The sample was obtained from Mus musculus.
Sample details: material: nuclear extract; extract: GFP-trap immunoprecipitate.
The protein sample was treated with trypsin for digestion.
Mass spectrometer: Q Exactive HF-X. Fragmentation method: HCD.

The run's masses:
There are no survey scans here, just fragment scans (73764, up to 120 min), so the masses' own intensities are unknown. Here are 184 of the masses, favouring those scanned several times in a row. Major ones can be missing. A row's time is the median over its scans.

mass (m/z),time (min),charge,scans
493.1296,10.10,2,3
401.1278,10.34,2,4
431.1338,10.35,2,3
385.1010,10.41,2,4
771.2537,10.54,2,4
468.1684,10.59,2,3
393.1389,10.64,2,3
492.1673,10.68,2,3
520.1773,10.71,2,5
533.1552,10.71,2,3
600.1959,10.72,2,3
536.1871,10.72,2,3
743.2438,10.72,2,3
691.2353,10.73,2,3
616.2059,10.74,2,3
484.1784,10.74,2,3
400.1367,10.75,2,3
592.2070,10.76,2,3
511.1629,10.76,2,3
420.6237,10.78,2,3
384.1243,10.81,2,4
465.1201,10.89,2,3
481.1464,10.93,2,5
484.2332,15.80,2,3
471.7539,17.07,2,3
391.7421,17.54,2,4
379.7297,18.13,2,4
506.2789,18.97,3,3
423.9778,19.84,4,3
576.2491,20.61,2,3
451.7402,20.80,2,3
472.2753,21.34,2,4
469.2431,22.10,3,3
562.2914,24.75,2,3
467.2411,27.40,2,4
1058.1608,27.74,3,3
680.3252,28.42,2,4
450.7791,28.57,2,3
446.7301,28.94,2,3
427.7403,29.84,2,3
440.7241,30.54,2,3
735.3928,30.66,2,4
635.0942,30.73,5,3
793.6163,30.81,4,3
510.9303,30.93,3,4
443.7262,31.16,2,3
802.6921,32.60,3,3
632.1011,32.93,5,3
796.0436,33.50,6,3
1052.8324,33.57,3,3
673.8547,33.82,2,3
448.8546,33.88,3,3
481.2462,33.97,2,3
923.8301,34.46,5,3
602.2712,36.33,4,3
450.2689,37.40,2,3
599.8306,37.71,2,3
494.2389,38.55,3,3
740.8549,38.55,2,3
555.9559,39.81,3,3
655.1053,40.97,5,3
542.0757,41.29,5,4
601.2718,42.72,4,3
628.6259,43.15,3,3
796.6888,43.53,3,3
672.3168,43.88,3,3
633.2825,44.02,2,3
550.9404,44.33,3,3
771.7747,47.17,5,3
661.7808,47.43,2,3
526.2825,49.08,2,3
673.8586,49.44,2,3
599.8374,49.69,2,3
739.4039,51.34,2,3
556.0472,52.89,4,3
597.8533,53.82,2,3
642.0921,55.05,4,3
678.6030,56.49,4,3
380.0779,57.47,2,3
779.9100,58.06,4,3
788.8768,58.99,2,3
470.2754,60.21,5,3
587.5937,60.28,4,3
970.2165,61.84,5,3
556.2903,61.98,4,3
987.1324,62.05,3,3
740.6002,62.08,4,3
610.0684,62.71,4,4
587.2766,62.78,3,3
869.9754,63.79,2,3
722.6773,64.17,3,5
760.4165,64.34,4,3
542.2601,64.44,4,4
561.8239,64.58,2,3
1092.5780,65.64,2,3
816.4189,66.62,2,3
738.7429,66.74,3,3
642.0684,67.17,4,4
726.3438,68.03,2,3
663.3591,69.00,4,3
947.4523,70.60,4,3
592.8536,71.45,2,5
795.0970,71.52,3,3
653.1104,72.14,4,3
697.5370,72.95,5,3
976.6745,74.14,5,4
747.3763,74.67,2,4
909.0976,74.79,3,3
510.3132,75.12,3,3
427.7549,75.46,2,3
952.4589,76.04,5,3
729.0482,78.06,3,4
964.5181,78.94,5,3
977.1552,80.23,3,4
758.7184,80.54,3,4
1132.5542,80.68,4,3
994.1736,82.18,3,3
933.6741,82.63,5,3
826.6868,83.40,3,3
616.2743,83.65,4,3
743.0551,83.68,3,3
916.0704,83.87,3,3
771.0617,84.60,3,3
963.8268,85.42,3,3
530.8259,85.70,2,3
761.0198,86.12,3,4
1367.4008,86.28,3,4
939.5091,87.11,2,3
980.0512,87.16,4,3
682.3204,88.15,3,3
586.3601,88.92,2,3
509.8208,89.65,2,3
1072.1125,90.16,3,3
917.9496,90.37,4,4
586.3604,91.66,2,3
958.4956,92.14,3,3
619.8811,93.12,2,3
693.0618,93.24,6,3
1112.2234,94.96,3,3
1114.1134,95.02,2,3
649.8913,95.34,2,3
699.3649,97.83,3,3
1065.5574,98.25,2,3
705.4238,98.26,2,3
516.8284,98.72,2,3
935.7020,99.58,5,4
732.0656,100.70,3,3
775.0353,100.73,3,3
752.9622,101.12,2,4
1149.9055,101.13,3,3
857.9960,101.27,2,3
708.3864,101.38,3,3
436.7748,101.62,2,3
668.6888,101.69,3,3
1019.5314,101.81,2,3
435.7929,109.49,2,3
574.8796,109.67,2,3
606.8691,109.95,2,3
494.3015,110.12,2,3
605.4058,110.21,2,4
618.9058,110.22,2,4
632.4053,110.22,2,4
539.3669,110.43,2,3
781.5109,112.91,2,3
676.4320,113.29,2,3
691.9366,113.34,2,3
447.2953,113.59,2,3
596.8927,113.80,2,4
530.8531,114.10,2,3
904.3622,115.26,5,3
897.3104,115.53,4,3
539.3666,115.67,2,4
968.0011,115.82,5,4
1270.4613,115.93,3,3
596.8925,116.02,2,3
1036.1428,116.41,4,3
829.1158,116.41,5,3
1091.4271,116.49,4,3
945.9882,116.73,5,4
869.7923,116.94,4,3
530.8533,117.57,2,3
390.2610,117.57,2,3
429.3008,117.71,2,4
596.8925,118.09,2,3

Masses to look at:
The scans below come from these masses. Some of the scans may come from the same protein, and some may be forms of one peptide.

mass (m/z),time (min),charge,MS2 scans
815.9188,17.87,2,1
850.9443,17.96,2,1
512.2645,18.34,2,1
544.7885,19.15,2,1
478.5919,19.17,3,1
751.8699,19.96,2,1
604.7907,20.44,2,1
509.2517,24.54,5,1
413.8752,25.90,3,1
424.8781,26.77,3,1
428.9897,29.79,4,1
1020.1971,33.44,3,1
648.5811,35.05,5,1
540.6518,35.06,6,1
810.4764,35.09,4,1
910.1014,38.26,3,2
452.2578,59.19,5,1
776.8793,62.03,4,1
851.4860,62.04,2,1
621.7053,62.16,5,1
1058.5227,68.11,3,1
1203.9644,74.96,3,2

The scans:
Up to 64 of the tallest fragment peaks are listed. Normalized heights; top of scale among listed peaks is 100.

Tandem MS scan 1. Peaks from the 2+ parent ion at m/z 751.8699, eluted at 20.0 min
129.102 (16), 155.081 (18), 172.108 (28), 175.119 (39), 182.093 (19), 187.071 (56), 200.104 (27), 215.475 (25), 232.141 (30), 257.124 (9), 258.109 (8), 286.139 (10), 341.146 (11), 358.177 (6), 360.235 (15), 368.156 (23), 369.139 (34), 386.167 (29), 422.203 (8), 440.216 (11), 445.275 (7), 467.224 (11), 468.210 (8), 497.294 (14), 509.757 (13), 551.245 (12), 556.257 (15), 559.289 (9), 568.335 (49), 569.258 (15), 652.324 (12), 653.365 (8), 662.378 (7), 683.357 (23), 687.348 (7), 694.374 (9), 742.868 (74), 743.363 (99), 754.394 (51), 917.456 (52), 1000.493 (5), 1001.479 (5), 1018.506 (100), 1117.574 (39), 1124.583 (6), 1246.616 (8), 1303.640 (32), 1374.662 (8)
Best match: QAGEVTYADAHKGR
Estimated confidence: almost certain
Lower-ranked matches: none
Fragment annotation:
- a2+, 172.11
- y1+, 175.12
- b2-H2O+, 182.09
- int. GE, 187.07
- b2+, 200.10
- y2+, 232.14
- b3+, 257.12
- int. AGE, 258.11
- int. GEV, 286.14
- y3+, 360.24
- b4-H2O+, 368.16
- b4-NH3+, 369.14
- b4+, 386.17
- b5-H2O+, 467.22
- b5-NH3+, 468.21
- y4+, 497.29
- y9++, 509.76
- y10++, 559.29
- y5+, 568.34
- b6-NH3+, 569.26
- y12++, 652.32
- y6+, 683.36
- p-H2O++, 742.87
- p-NH3++, 743.36
- y7+, 754.39
- y8+, 917.46
- y9-H2O+, 1000.49
- y9-NH3+, 1001.48
- y9+, 1018.51
- y10+, 1117.57
- y11+, 1246.62
- y12+, 1303.64

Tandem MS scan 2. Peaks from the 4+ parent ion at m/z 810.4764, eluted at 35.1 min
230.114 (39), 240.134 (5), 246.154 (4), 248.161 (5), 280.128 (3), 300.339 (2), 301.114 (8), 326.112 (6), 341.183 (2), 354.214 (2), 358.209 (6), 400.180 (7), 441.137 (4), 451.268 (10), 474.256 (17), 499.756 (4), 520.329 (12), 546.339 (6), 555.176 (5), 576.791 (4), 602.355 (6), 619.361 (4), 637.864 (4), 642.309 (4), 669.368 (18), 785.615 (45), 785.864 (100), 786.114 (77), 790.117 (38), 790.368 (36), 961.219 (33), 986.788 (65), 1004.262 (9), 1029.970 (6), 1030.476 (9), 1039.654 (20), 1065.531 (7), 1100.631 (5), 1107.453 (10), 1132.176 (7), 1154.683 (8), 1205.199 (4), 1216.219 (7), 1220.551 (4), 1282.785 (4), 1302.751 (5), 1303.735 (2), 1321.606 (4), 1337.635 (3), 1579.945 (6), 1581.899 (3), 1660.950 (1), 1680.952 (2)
Best match: TQKPPQKPAPTVVSVTPTVKDPLVKKPETK
Estimated confidence: highly likely
Lower-ranked matches: none
Fragment annotation:
- b2+, 230.11
- y2+, 248.16
- b3-NH3+, 341.18
- int. QKP, 354.21
- b3+, 358.21
- int. QKPP, 451.27
- y4+, 474.26
- y9++, 520.33
- y5+, 602.36
- int. PPQKPA, 619.36
- y27+++, 961.22
- y9+, 1039.65
- b21++, 1100.63
- y21++, 1132.18
- y10+, 1154.68
- y23++, 1216.22
- y11+, 1282.79
- y14+, 1579.95

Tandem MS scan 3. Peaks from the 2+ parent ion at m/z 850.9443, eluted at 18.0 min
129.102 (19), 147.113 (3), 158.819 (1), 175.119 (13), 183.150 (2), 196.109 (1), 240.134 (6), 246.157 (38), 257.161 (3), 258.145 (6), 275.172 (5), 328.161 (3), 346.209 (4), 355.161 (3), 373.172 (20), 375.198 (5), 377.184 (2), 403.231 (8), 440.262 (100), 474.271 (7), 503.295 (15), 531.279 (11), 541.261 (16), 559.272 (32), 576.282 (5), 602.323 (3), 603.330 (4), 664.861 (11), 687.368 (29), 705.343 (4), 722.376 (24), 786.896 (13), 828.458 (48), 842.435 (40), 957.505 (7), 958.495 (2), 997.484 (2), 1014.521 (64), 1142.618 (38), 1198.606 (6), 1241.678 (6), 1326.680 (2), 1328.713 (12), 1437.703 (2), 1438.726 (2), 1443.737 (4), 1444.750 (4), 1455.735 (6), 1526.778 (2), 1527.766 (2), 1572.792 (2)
Best match: DLRGALESLIEEEAR
Estimated confidence: about even
Lower-ranked matches: none
Fragment annotation:
- y1+, 175.12
- y2+, 246.16
- y3+, 375.20
- b8+, 842.44
- b12+, 1326.68
- b13-H2O+, 1437.70
- b13-NH3+, 1438.73
- b13+, 1455.74
- b14+, 1526.78

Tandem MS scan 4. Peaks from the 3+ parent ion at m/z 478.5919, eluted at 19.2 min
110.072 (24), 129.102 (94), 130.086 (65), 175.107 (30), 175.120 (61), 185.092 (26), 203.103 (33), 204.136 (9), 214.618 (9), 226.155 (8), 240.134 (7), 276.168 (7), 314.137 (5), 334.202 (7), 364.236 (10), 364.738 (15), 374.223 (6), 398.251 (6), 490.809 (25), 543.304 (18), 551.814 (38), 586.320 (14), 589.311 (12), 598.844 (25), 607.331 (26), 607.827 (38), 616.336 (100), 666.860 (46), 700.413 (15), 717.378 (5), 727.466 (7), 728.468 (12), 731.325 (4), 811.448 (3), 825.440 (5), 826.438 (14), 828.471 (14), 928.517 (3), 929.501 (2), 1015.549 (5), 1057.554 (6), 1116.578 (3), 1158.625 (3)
Best match: TTEQQVRPYRR
Estimated confidence: almost certain
Lower-ranked matches: none
Fragment annotation:
- a2+, 175.11
- y1+, 175.12
- b2-H2O+, 185.09
- b2+, 203.10
- b3-H2O+, 314.14
- y5++, 374.22
- y8-NH3++, 543.30
- y8++, 551.81
- y9-H2O++, 607.33
- y9-NH3++, 607.83
- y9++, 616.34
- y10++, 666.86

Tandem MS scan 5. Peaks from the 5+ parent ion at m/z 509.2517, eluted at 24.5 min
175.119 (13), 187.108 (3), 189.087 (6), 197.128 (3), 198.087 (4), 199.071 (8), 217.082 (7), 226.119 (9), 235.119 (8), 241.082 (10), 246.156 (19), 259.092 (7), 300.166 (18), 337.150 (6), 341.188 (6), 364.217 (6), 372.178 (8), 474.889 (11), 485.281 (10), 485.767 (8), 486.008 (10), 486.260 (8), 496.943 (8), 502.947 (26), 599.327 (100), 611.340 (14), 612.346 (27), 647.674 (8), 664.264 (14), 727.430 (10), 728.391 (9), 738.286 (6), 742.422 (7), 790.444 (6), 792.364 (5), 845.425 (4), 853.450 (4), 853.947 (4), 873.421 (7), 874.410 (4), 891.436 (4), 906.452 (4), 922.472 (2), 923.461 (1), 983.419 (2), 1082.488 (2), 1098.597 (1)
Best match: QSEEEPHHLEEVENKKPGGNVR
Estimated confidence: highly likely
Lower-ranked matches: none
Fragment annotation:
- y1+, 175.12
- b2-H2O+, 198.09
- b2-NH3+, 199.07
- y6++, 300.17
- y7++, 364.22
- int. PHH, 372.18
- y9++, 485.28
- y6+, 599.33
- y7+, 727.43
- y13++, 728.39
- y15++, 853.45
- y15++ isotope, 853.95
- y10+, 1098.60

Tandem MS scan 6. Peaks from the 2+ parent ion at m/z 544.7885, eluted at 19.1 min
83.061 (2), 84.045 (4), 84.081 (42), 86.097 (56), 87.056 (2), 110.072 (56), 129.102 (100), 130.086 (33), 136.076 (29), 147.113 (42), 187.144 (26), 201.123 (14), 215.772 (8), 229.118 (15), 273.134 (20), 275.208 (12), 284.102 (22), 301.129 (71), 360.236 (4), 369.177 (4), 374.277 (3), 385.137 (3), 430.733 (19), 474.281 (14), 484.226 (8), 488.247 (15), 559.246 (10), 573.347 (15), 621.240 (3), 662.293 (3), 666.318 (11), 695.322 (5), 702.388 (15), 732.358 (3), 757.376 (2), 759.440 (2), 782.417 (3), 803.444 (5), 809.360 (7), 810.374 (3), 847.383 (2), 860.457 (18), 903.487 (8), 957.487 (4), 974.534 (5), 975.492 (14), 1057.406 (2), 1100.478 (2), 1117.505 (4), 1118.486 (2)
Best match: LDGTEVNGRK
Estimated confidence: almost certain
Lower-ranked matches: none
Fragment annotation:
- Imm-E-H2O, 84.05
- Imm-K-NH3, 84.08
- Imm-L/I, 86.10
- Imm-N, 87.06
- y1-H2O+, 129.10
- y1-NH3+, 130.09
- y1+, 147.11
- a2+, 201.12
- b2+, 229.12
- y3+, 360.24
- b4-H2O+, 369.18
- y8++, 430.73
- y4+, 474.28
- y9++, 488.25
- y5+, 573.35
- y6+, 702.39
- y7+, 803.44
- y8+, 860.46
- y9+, 975.49

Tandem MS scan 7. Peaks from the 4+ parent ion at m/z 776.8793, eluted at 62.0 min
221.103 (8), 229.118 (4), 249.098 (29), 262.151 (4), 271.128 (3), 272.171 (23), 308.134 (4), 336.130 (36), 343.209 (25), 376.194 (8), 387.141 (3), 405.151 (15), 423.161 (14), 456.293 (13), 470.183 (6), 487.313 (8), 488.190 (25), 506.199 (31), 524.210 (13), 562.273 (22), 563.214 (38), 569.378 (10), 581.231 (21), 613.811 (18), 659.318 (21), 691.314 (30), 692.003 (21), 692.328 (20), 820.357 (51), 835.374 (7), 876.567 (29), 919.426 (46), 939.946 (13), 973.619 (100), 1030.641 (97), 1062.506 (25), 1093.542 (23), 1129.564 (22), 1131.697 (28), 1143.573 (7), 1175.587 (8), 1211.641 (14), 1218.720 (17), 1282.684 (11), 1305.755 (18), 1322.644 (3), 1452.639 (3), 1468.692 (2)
Best match: DDKEYQEYLKRPPESPPIVEEWNSR
Estimated confidence: highly likely
Lower-ranked matches: none
Fragment annotation:
- y2+, 262.15
- y3+, 376.19
- b4-H2O+, 470.18
- y4+, 562.27
- y10++, 613.81
- b16+++, 659.32
- y5+, 691.31
- y6+, 820.36
- y7+, 919.43
- b15++, 939.95
- b18++, 1093.54
- y9+, 1129.56
- b11+, 1468.69

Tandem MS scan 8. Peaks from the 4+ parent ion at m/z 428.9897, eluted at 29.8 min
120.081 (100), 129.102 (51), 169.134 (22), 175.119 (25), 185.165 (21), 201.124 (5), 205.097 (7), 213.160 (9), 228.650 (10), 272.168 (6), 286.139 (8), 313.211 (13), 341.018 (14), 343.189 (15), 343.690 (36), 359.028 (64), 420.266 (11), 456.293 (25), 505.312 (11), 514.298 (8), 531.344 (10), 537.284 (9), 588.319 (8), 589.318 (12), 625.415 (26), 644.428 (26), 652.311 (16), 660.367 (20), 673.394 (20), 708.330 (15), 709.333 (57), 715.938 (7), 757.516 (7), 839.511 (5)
Best match: MKDVTEGIDVPKKPR
Estimated confidence: highly likely
Lower-ranked matches: none
Fragment annotation:
- y1+, 175.12
- y5++, 313.21
- y9++, 505.31
- y5+, 625.42
- y7+, 839.51

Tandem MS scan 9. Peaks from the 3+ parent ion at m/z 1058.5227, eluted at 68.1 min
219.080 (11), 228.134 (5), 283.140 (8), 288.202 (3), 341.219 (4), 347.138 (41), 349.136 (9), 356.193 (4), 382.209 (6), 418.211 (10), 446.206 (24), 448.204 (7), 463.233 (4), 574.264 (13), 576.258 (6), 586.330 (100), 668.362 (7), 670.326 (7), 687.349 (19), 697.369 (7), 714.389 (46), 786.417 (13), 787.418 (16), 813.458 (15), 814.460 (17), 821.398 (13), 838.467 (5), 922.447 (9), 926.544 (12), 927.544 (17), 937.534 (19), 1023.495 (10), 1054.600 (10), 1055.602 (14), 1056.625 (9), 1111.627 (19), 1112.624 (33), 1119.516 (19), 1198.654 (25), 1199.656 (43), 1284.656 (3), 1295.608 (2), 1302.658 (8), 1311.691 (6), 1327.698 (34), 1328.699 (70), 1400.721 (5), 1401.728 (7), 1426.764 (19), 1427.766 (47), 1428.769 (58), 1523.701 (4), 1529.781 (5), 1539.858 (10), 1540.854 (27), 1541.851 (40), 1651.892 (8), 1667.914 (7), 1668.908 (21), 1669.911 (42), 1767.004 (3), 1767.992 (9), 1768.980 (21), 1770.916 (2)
Best match: VGLPSPSSLVPGGSSQLSGNGNSATTGPSGSTTSK
Estimated confidence: about even
Lower-ranked matches: none
Fragment annotation:
- y9+, 821.40
- b9+, 838.47
- y10+, 922.45
- b10+, 937.53
- y11+, 1023.50
- y14+, 1295.61
- y17+, 1523.70

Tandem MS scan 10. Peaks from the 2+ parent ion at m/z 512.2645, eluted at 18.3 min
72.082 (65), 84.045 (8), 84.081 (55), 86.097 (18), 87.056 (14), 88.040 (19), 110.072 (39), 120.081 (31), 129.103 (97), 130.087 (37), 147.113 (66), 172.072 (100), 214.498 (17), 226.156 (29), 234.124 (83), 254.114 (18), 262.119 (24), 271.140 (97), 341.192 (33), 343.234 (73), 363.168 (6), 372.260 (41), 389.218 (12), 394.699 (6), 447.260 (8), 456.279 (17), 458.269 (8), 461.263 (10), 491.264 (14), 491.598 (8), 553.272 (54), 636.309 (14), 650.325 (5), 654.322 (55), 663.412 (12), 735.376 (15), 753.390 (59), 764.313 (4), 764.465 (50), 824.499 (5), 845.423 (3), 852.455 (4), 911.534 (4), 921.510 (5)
Best match: NGVVTPDHGK
Estimated confidence: almost certain
Lower-ranked matches: none
Fragment annotation:
- Imm-V, 72.08
- Imm-K-NH3, 84.08
- a1+, 87.06
- Imm-D, 88.04
- Imm-H, 110.07
- y1-H2O+, 129.10
- y1-NH3+, 130.09
- y1+, 147.11
- b2+, 172.07
- b3-NH3+, 254.11
- b3+, 271.14
- y3+, 341.19
- y5+, 553.27
- y6-H2O+, 636.31
- y6+, 654.32
- y7-H2O+, 735.38
- y7+, 753.39
- y8+, 852.46

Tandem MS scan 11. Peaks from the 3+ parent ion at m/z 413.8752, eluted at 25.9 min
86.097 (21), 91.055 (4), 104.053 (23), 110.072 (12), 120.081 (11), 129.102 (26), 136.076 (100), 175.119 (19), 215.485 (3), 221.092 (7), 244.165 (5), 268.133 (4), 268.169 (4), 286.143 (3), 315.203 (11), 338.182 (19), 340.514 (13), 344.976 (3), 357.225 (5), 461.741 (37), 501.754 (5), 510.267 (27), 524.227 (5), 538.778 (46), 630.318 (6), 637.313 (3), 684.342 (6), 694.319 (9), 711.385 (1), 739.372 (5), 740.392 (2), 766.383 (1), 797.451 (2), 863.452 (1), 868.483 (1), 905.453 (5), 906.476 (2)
Best match: YGPPTRTEYR
Estimated confidence: almost certain
Lower-ranked matches: none
Fragment annotation:
- Imm-Y, 136.08
- y1+, 175.12
- b2+, 221.09
- y2+, 338.18
- y8+++, 340.51
- y7++, 461.74
- y8-NH3++, 501.75
- y8++, 510.27
- y9++, 538.78
- y7-NH3+, 905.45

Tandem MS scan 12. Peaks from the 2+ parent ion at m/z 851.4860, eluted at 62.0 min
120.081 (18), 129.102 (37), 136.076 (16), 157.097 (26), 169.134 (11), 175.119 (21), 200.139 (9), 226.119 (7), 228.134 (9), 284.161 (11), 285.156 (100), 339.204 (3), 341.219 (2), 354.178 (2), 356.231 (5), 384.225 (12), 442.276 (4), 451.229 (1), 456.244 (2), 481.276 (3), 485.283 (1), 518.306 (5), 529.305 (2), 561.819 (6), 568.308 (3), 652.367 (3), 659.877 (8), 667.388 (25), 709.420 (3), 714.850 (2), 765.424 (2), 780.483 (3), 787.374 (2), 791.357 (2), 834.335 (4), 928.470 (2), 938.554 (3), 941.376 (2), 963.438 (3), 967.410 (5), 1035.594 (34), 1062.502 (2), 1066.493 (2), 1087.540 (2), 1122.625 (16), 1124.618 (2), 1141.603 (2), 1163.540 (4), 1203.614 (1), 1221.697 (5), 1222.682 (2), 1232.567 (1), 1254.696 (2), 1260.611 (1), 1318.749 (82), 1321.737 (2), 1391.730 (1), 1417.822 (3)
Best match: GVQVPVSPGTIPQPVAR
Estimated confidence: almost certain
Lower-ranked matches: none
Fragment annotation:
- a2+, 129.10
- b2+, 157.10
- y1+, 175.12
- int. VQ-CO, 200.14
- int. PQ, 226.12
- int. VQ, 228.13
- int. PVS, 284.16
- b3+, 285.16
- int. IPQ, 339.20
- a4+, 356.23
- b4+, 384.23
- y4+, 442.28
- b5+, 481.28
- y10++, 518.31
- y11++, 561.82
- y13++, 659.88
- b7+, 667.39
- y14++, 709.42
- y7+, 780.48
- y9+, 938.55
- b11+, 1035.59
- y11+, 1122.63
- y12+, 1221.70
- y13+, 1318.75
- y14+, 1417.82

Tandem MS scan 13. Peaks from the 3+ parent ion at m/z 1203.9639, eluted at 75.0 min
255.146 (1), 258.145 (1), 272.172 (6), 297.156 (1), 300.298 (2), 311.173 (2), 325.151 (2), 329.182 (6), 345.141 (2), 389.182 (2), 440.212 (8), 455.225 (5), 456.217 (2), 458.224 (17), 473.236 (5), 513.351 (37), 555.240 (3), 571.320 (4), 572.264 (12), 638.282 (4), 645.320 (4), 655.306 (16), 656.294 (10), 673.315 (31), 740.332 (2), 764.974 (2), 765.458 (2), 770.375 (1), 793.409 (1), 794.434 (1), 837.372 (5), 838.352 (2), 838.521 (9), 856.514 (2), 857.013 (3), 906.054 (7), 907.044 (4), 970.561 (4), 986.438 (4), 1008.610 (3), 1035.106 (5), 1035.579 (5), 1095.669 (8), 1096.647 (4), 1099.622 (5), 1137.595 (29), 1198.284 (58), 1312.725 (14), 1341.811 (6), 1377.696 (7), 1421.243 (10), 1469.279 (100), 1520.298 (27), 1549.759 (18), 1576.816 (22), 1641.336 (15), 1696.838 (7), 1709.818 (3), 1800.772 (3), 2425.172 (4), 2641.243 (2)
Best match: AEKENTPSEANLQEEEVRTLFVSGLPLDIKPR
Estimated confidence: almost certain
Lower-ranked matches: none
Fragment annotation:
- y2-NH3+, 255.15
- int. EK, 258.15
- y2+, 272.17
- b3-H2O+, 311.17
- b3+, 329.18
- int. ENT, 345.14
- b4-H2O+, 440.21
- b4+, 458.22
- int. KENT, 473.24
- y4+, 513.35
- b5-NH3+, 555.24
- b5+, 572.26
- a6+, 645.32
- b6-H2O+, 655.31
- b6-NH3+, 656.29
- b6+, 673.32
- b7+, 770.38
- y7+, 838.52
- y15++, 856.51
- y15++ isotope, 857.01
- y16++, 906.05
- y17++, 970.56
- b9+, 986.44
- y9+, 1008.61
- y18++, 1035.11
- y10+, 1095.67
- y19++, 1099.62
- p-NH3+++, 1198.28
- y23++, 1312.73
- y12+, 1341.81
- b25-H2O++, 1377.70
- y26++, 1469.28
- y28++, 1576.82
- y29++, 1641.34
- b24-H2O+, 2641.24

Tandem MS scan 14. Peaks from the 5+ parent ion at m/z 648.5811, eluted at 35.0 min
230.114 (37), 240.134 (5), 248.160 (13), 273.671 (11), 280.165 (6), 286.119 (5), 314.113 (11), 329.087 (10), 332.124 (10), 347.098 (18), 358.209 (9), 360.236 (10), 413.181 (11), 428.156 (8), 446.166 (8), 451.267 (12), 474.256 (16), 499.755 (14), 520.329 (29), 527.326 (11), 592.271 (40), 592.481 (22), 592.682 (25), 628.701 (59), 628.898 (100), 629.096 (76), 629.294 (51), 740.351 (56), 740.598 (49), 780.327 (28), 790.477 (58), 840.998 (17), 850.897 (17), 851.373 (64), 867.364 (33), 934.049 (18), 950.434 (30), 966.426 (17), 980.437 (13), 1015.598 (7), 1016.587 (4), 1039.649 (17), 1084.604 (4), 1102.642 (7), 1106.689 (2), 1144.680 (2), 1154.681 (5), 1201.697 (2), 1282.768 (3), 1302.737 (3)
Same neutral mass as scan 2, at another charge and at about the same time. Recurring here: that scan's b2+, b3+, y2+, y4+, y9+, y9++, y10+ and y11+.
Best match: TQKPPQKPAPTVVSVTPTVKDPLVKKPETK
Estimated confidence: highly likely
Lower-ranked matches: none
Fragment annotation:
- b2+, 230.11
- y2+, 248.16
- b3+, 358.21
- int. QKPP, 451.27
- y4+, 474.26
- y9++, 520.33
- y14++, 790.48
- y15++, 841.00
- y17++, 934.05
- y9+, 1039.65
- y10+, 1154.68
- y11+, 1282.77

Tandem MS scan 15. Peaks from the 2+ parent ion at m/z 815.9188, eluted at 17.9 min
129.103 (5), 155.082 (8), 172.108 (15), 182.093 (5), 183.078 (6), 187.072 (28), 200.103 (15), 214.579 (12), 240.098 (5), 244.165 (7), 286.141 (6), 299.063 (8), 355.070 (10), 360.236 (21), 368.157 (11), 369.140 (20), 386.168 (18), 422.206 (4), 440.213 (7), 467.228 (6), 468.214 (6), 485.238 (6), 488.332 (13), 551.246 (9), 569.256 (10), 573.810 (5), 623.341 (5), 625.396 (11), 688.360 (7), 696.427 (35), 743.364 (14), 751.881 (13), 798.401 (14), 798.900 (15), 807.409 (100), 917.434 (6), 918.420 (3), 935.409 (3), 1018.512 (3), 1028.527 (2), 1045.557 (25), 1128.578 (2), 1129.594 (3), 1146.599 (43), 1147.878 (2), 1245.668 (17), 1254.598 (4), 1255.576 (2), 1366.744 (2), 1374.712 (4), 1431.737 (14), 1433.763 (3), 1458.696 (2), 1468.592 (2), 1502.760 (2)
Relative to scan 1, the neutral mass is about 128.10 Da heavier. Shared peaks include scan 1's b2+ and b4+. Moved by the same mass: that scan's y2+ to 360.24 (y3+ here), y3+ to 488.33 (y4+ here), y4+ to 625.40 (y5+ here), y5+ to 696.43 (y6+ here), y8+ to 1045.56 (y9+ here).
Best match: QAGEVTYADAHKGRK
Estimated confidence: almost certain
Lower-ranked matches: none
Fragment annotation:
- y1-H2O+, 129.10
- a2+, 172.11
- b2-H2O+, 182.09
- b2-NH3+, 183.08
- int. GE, 187.07
- b2+, 200.10
- b3-NH3+, 240.10
- int. GEV, 286.14
- y3+, 360.24
- b4-H2O+, 368.16
- b4-NH3+, 369.14
- b4+, 386.17
- b5-H2O+, 467.23
- b5-NH3+, 468.21
- b5+, 485.24
- y4+, 488.33
- b6-NH3+, 569.26
- y10++, 573.81
- y11++, 623.34
- y5+, 625.40
- y6+, 696.43
- y14++, 751.88
- p-NH3++, 807.41
- b9+, 935.41
- y9-NH3+, 1028.53
- y9+, 1045.56
- y10-H2O+, 1128.58
- y10+, 1146.60
- y11+, 1245.67
- y12+, 1374.71
- y13+, 1431.74
- y14+, 1502.76

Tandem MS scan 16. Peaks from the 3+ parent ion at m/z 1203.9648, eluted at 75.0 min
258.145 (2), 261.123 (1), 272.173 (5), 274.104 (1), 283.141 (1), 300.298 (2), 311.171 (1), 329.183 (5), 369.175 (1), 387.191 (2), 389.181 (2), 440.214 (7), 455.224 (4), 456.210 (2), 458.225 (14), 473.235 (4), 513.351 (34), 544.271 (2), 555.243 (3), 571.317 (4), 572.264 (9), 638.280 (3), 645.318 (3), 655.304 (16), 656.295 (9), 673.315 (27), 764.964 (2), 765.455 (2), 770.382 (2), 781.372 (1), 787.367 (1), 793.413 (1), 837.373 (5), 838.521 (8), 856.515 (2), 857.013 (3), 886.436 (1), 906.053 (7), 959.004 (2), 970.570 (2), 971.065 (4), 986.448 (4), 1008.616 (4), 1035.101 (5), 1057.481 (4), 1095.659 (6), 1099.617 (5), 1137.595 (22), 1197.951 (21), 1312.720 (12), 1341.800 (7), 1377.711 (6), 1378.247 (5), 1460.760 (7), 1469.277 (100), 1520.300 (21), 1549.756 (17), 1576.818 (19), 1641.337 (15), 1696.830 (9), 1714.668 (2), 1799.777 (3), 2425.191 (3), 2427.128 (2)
The same precursor as scan 13 and at about the same time. Shared peaks include scan 13's y16++, y17++, y18++, y19++, y23++, y26++, y28++ and y29++.
Best match: AEKENTPSEANLQEEEVRTLFVSGLPLDIKPR
Estimated confidence: almost certain
Lower-ranked matches: none
Fragment annotation:
- int. EK, 258.15
- y2+, 272.17
- b3-H2O+, 311.17
- b3+, 329.18
- int. EKE-H2O, 369.18
- int. EKE, 387.19
- b4-H2O+, 440.21
- b4+, 458.23
- int. KENT, 473.24
- y4+, 513.35
- a5+, 544.27
- b5-NH3+, 555.24
- b5+, 572.26
- a6+, 645.32
- b6-H2O+, 655.30
- b6-NH3+, 656.30
- b6+, 673.32
- b7+, 770.38
- y7+, 838.52
- y15++, 856.52
- y15++ isotope, 857.01
- y16++, 906.05
- y17++, 970.57
- y17++ isotope, 971.07
- b9+, 986.45
- y9+, 1008.62
- y18++, 1035.10
- b10+, 1057.48
- y10+, 1095.66
- y19++, 1099.62
- p-H2O+++, 1197.95
- y23++, 1312.72
- y12+, 1341.80
- y26-NH3++, 1460.76
- y26++, 1469.28
- y28++, 1576.82
- y29++, 1641.34
- b16+, 1799.78

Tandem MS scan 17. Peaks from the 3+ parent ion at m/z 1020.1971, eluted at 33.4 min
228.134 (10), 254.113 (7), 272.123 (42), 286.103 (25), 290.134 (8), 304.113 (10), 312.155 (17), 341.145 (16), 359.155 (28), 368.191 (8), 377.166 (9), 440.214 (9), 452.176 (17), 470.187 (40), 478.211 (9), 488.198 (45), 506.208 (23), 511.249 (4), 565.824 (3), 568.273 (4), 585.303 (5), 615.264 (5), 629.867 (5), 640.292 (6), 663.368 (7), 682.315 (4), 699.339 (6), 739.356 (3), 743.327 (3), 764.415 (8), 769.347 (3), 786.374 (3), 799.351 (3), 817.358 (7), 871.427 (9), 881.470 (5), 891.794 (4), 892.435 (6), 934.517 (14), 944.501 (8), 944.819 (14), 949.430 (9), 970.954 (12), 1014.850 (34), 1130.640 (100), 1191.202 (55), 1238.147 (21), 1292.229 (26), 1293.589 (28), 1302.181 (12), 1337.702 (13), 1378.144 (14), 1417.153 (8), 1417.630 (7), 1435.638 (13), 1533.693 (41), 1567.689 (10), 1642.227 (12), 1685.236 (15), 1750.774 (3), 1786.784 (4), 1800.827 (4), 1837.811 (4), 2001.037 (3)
Best match: LNSAAQNSSGKPAASSSNQKPVGLTGLATSSK
Estimated confidence: highly likely
Lower-ranked matches: none
Fragment annotation:
- b2+, 228.13
- b4-H2O+, 368.19
- b5-NH3+, 440.21
- y12++, 565.82
- b6-NH3+, 568.27
- b6+, 585.30
- y13++, 629.87
- y7+, 663.37
- b7-NH3+, 682.32
- b7+, 699.34
- y8+, 764.42
- b8-NH3+, 769.35
- b8+, 786.37
- y18++, 881.47
- y10+, 934.52
- y12+, 1130.64
- b19+, 1800.83
- y21+, 2001.04

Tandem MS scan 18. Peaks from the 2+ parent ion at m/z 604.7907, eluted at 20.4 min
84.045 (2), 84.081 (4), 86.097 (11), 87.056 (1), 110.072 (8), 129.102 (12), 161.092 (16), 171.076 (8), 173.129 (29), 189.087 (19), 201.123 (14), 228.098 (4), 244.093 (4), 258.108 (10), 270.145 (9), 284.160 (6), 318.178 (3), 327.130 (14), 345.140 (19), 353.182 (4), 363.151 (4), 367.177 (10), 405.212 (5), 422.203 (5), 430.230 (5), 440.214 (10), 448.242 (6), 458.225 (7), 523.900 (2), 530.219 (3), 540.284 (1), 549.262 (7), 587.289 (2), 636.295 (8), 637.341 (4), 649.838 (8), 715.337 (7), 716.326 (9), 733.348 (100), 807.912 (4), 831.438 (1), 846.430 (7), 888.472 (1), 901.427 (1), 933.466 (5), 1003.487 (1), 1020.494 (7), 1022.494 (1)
Best match: TSSSLPSGSSNGK
Estimated confidence: almost certain
Lower-ranked matches: none
Fragment annotation:
- Imm-K-NH3, 84.08
- Imm-L/I, 86.10
- Imm-N, 87.06
- y1-H2O+, 129.10
- a2+, 161.09
- b2-H2O+, 171.08
- int. SL-CO, 173.13
- b2+, 189.09
- int. SL, 201.12
- b3-H2O+, 258.11
- y3+, 318.18
- b4-H2O+, 345.14
- b4+, 363.15
- y8++, 367.18
- y4+, 405.21
- b5-H2O+, 458.23
- int. PSGSSN, 530.22
- y6+, 549.26
- y7+, 636.30
- y8-H2O+, 715.34
- y8-NH3+, 716.33
- y8+, 733.35
- y9+, 846.43
- y10+, 933.47
- y11+, 1020.49

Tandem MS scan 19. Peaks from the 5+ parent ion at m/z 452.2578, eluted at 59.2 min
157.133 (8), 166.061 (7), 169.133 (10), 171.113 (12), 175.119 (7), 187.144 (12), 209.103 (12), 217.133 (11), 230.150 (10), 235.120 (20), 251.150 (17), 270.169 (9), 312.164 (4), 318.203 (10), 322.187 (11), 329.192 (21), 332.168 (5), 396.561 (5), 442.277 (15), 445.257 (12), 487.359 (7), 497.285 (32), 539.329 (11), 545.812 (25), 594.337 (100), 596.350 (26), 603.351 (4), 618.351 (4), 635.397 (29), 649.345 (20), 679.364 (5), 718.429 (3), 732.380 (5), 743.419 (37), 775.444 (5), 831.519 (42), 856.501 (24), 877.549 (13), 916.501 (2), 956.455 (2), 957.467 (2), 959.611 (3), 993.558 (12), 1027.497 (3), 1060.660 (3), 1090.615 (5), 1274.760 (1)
Best match: AALAHPFFQDVTKPVPHLRL
Estimated confidence: highly likely
Lower-ranked matches: none
Fragment annotation:
- y5++, 318.20
- y5+, 635.40
- y13++, 775.44
- y7+, 831.52
- y8+, 959.61
- y9+, 1060.66
- y11+, 1274.76

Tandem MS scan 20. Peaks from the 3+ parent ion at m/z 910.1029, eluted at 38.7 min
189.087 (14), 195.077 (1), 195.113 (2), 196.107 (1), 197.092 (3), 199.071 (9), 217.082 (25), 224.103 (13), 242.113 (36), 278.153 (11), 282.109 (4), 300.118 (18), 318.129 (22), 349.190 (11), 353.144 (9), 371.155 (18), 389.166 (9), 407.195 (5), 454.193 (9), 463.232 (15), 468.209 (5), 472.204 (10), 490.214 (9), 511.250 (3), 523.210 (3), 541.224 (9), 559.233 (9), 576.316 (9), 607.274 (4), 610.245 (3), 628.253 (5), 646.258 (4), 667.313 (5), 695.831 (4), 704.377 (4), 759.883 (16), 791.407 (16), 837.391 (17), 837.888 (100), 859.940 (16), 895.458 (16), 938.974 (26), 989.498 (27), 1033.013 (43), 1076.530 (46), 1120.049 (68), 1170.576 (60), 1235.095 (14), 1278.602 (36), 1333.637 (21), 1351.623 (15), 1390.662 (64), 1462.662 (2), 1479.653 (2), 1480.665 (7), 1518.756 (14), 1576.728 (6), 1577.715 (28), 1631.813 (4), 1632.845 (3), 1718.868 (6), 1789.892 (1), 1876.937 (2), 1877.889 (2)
Best match: ATSETSSSTSASLKGPTSQESQLNAMK
Estimated confidence: almost certain
Lower-ranked matches: none
Fragment annotation:
- int. TS, 189.09
- int. SE-H2O, 199.07
- int. SE, 217.08
- b3-H2O+, 242.11
- y2+, 278.15
- int. TSE-H2O, 300.12
- int. TSE, 318.13
- y3+, 349.19
- b4-H2O+, 371.16
- b4+, 389.17
- y4+, 463.23
- b5-H2O+, 472.20
- b5+, 490.21
- b6-H2O+, 559.23
- y5+, 576.32
- y13++, 695.83
- y6+, 704.38
- y14++, 759.88
- y7+, 791.41
- y16++, 859.94
- y17++, 895.46
- y18++, 938.97
- y19++, 989.50
- y20++, 1033.01
- y21++, 1076.53
- y22++, 1120.05
- y23++, 1170.58
- y24++, 1235.10
- y25++, 1278.60
- y12+, 1333.64
- y13+, 1390.66
- y14+, 1518.76
- b17-NH3+, 1576.73
- y16+, 1718.87
- y17+, 1789.89
- y18+, 1876.94

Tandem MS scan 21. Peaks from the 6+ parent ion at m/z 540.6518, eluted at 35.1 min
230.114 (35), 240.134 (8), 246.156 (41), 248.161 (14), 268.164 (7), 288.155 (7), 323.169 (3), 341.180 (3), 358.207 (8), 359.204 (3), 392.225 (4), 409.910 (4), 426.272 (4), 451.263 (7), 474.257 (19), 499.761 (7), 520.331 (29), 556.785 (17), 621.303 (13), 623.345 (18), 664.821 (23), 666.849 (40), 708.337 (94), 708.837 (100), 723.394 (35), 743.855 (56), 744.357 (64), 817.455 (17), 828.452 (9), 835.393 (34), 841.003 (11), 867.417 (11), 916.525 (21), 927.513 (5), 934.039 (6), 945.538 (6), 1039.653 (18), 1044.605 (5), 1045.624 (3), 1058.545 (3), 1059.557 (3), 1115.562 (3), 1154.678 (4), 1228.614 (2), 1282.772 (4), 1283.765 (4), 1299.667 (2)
The same neutral mass as scan 14, at another charge and at about the same time. Recurring here: that scan's y2+, y4+, y9+, y9++, y10+, y11+, y15++ and y17++.
Best match: TQKPPQKPAPTVVSVTPTVKDPLVKKPETK
Estimated confidence: highly likely
Lower-ranked matches: none
Fragment annotation:
- b2+, 230.11
- y2+, 248.16
- b3-NH3+, 341.18
- b3+, 358.21
- b11+++, 392.23
- y4+, 474.26
- y9++, 520.33
- y15++, 841.00
- y17++, 934.04
- y9+, 1039.65
- y10+, 1154.68
- y11+, 1282.77
- y11+ isotope, 1283.77

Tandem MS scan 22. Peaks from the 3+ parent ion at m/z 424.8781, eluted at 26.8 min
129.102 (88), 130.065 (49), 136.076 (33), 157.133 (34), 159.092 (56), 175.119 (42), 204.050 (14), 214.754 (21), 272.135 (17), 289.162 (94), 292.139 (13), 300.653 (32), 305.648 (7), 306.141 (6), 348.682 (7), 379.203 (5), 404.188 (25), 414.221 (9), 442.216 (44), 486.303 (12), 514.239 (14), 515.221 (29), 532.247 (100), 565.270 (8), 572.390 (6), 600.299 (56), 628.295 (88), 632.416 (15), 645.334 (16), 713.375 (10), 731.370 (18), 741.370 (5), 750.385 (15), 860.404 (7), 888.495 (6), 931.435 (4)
Best match: NRGNWLQDNR
Estimated confidence: almost certain
Lower-ranked matches: none
Fragment annotation:
- Imm-W, 159.09
- y1+, 175.12
- y2-NH3+, 272.14
- y2+, 289.16
- b5-H2O++, 305.65
- b5-NH3++, 306.14
- y3+, 404.19
- a4+, 414.22
- b4+, 442.22
- y4-H2O+, 514.24
- y4-NH3+, 515.22
- y4+, 532.25
- a5+, 600.30
- b5+, 628.30
- y5+, 645.33

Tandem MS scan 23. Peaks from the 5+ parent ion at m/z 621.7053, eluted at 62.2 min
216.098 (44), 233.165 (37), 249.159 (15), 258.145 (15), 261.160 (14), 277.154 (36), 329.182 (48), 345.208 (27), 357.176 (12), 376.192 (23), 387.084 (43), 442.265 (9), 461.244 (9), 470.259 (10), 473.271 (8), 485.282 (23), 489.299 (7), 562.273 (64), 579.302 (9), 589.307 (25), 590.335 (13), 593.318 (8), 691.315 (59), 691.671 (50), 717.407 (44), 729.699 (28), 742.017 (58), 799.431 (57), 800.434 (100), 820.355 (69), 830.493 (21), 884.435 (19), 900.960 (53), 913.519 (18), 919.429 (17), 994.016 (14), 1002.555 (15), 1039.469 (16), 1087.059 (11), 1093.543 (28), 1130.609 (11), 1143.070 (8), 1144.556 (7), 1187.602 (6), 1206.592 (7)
The same neutral mass as scan 7, in a different charge state and at about the same time. The peaks in common include scan 7's b18++, y3+, y4+, y5+, y6+ and y7+.
Best match: DDKEYQEYLKRPPESPPIVEEWNSR
Estimated confidence: highly likely
Lower-ranked matches: none
Fragment annotation:
- y3+, 376.19
- y4+, 562.27
- y5+, 691.32
- b17+++, 691.67
- y6+, 820.36
- y7+, 919.43
- b18++, 1093.54
- b19++, 1143.07

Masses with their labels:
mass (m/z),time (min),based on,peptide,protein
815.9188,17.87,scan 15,QAGEVTYADAHKGRK,Srsf4
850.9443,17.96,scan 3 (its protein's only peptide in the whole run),DLRGALESLIEEEAR (only a guess),"Gnrh1, if the peptide is right (rests on one peptide)"
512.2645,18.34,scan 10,NGVVTPDHGK,Jade1
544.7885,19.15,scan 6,LDGTEVNGRK,Srsf4
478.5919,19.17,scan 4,TTEQQVRPYRR,Bex4
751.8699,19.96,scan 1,QAGEVTYADAHKGR,Srsf4
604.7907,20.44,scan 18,TSSSLPSGSSNGK,Ints12
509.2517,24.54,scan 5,QSEEEPHHLEEVENKKPGGNVR,Bex4
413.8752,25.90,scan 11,YGPPTRTEYR,Srsf4
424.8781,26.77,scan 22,NRGNWLQDNR,Ramac
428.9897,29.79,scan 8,MKDVTEGIDVPKKPR,Ints12
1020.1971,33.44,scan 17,LNSAAQNSSGKPAASSSNQKPVGLTGLATSSK,Ints12
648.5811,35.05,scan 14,TQKPPQKPAPTVVSVTPTVKDPLVKKPETK,Ints12
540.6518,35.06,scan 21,TQKPPQKPAPTVVSVTPTVKDPLVKKPETK,Ints12
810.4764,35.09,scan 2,TQKPPQKPAPTVVSVTPTVKDPLVKKPETK,Ints12
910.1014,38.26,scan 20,ATSETSSSTSASLKGPTSQESQLNAMK,Ints12
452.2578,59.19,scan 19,AALAHPFFQDVTKPVPHLRL,Cdk2
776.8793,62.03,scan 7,DDKEYQEYLKRPPESPPIVEEWNSR,Ramac
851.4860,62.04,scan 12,GVQVPVSPGTIPQPVAR,Jade1
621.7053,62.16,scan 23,DDKEYQEYLKRPPESPPIVEEWNSR,Ramac
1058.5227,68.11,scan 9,VGLPSPSSLVPGGSSQLSGNGNSATTGPSGSTTSK (uncertain),"Ints12, if the peptide is right"
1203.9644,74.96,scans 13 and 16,AEKENTPSEANLQEEEVRTLFVSGLPLDIKPR,Rbpms

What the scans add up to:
- Scans 1, 6, 11 and 15: 4 peptides of Serine/arginine-rich splicing factor 4 (Srsf4, Q8VE97). These scans cover residues 96-105, 126-140 and 160-169 of its 489 residues.
- Scans 2, 8, 14, 17, 18, 20 and 21: 5 peptides of Integrator complex subunit 12 (Ints12, Q9D168). These scans cover residues 73-85, 104-118, 222-251, 309-340 and 419-445 of its 461 residues. Scan 9 may belong here too.
- Scans 4 and 5: 2 peptides of Protein BEX4 (Bex4, Q9CWT2). These scans cover residues 29-50 and 92-102 of its 118 residues.
- Scans 7, 22 and 23: 2 peptides of RNA guanine-N7 methyltransferase activating subunit (Ramac, Q9CQY2). These scans cover residues 22-46 and 53-62 of its 119 residues.
- Scans 10 and 12: 2 peptides of Protein Jade-1 (Jade1, Q6ZPI0). These scans cover residues 84-100 and 650-659 of its 834 residues.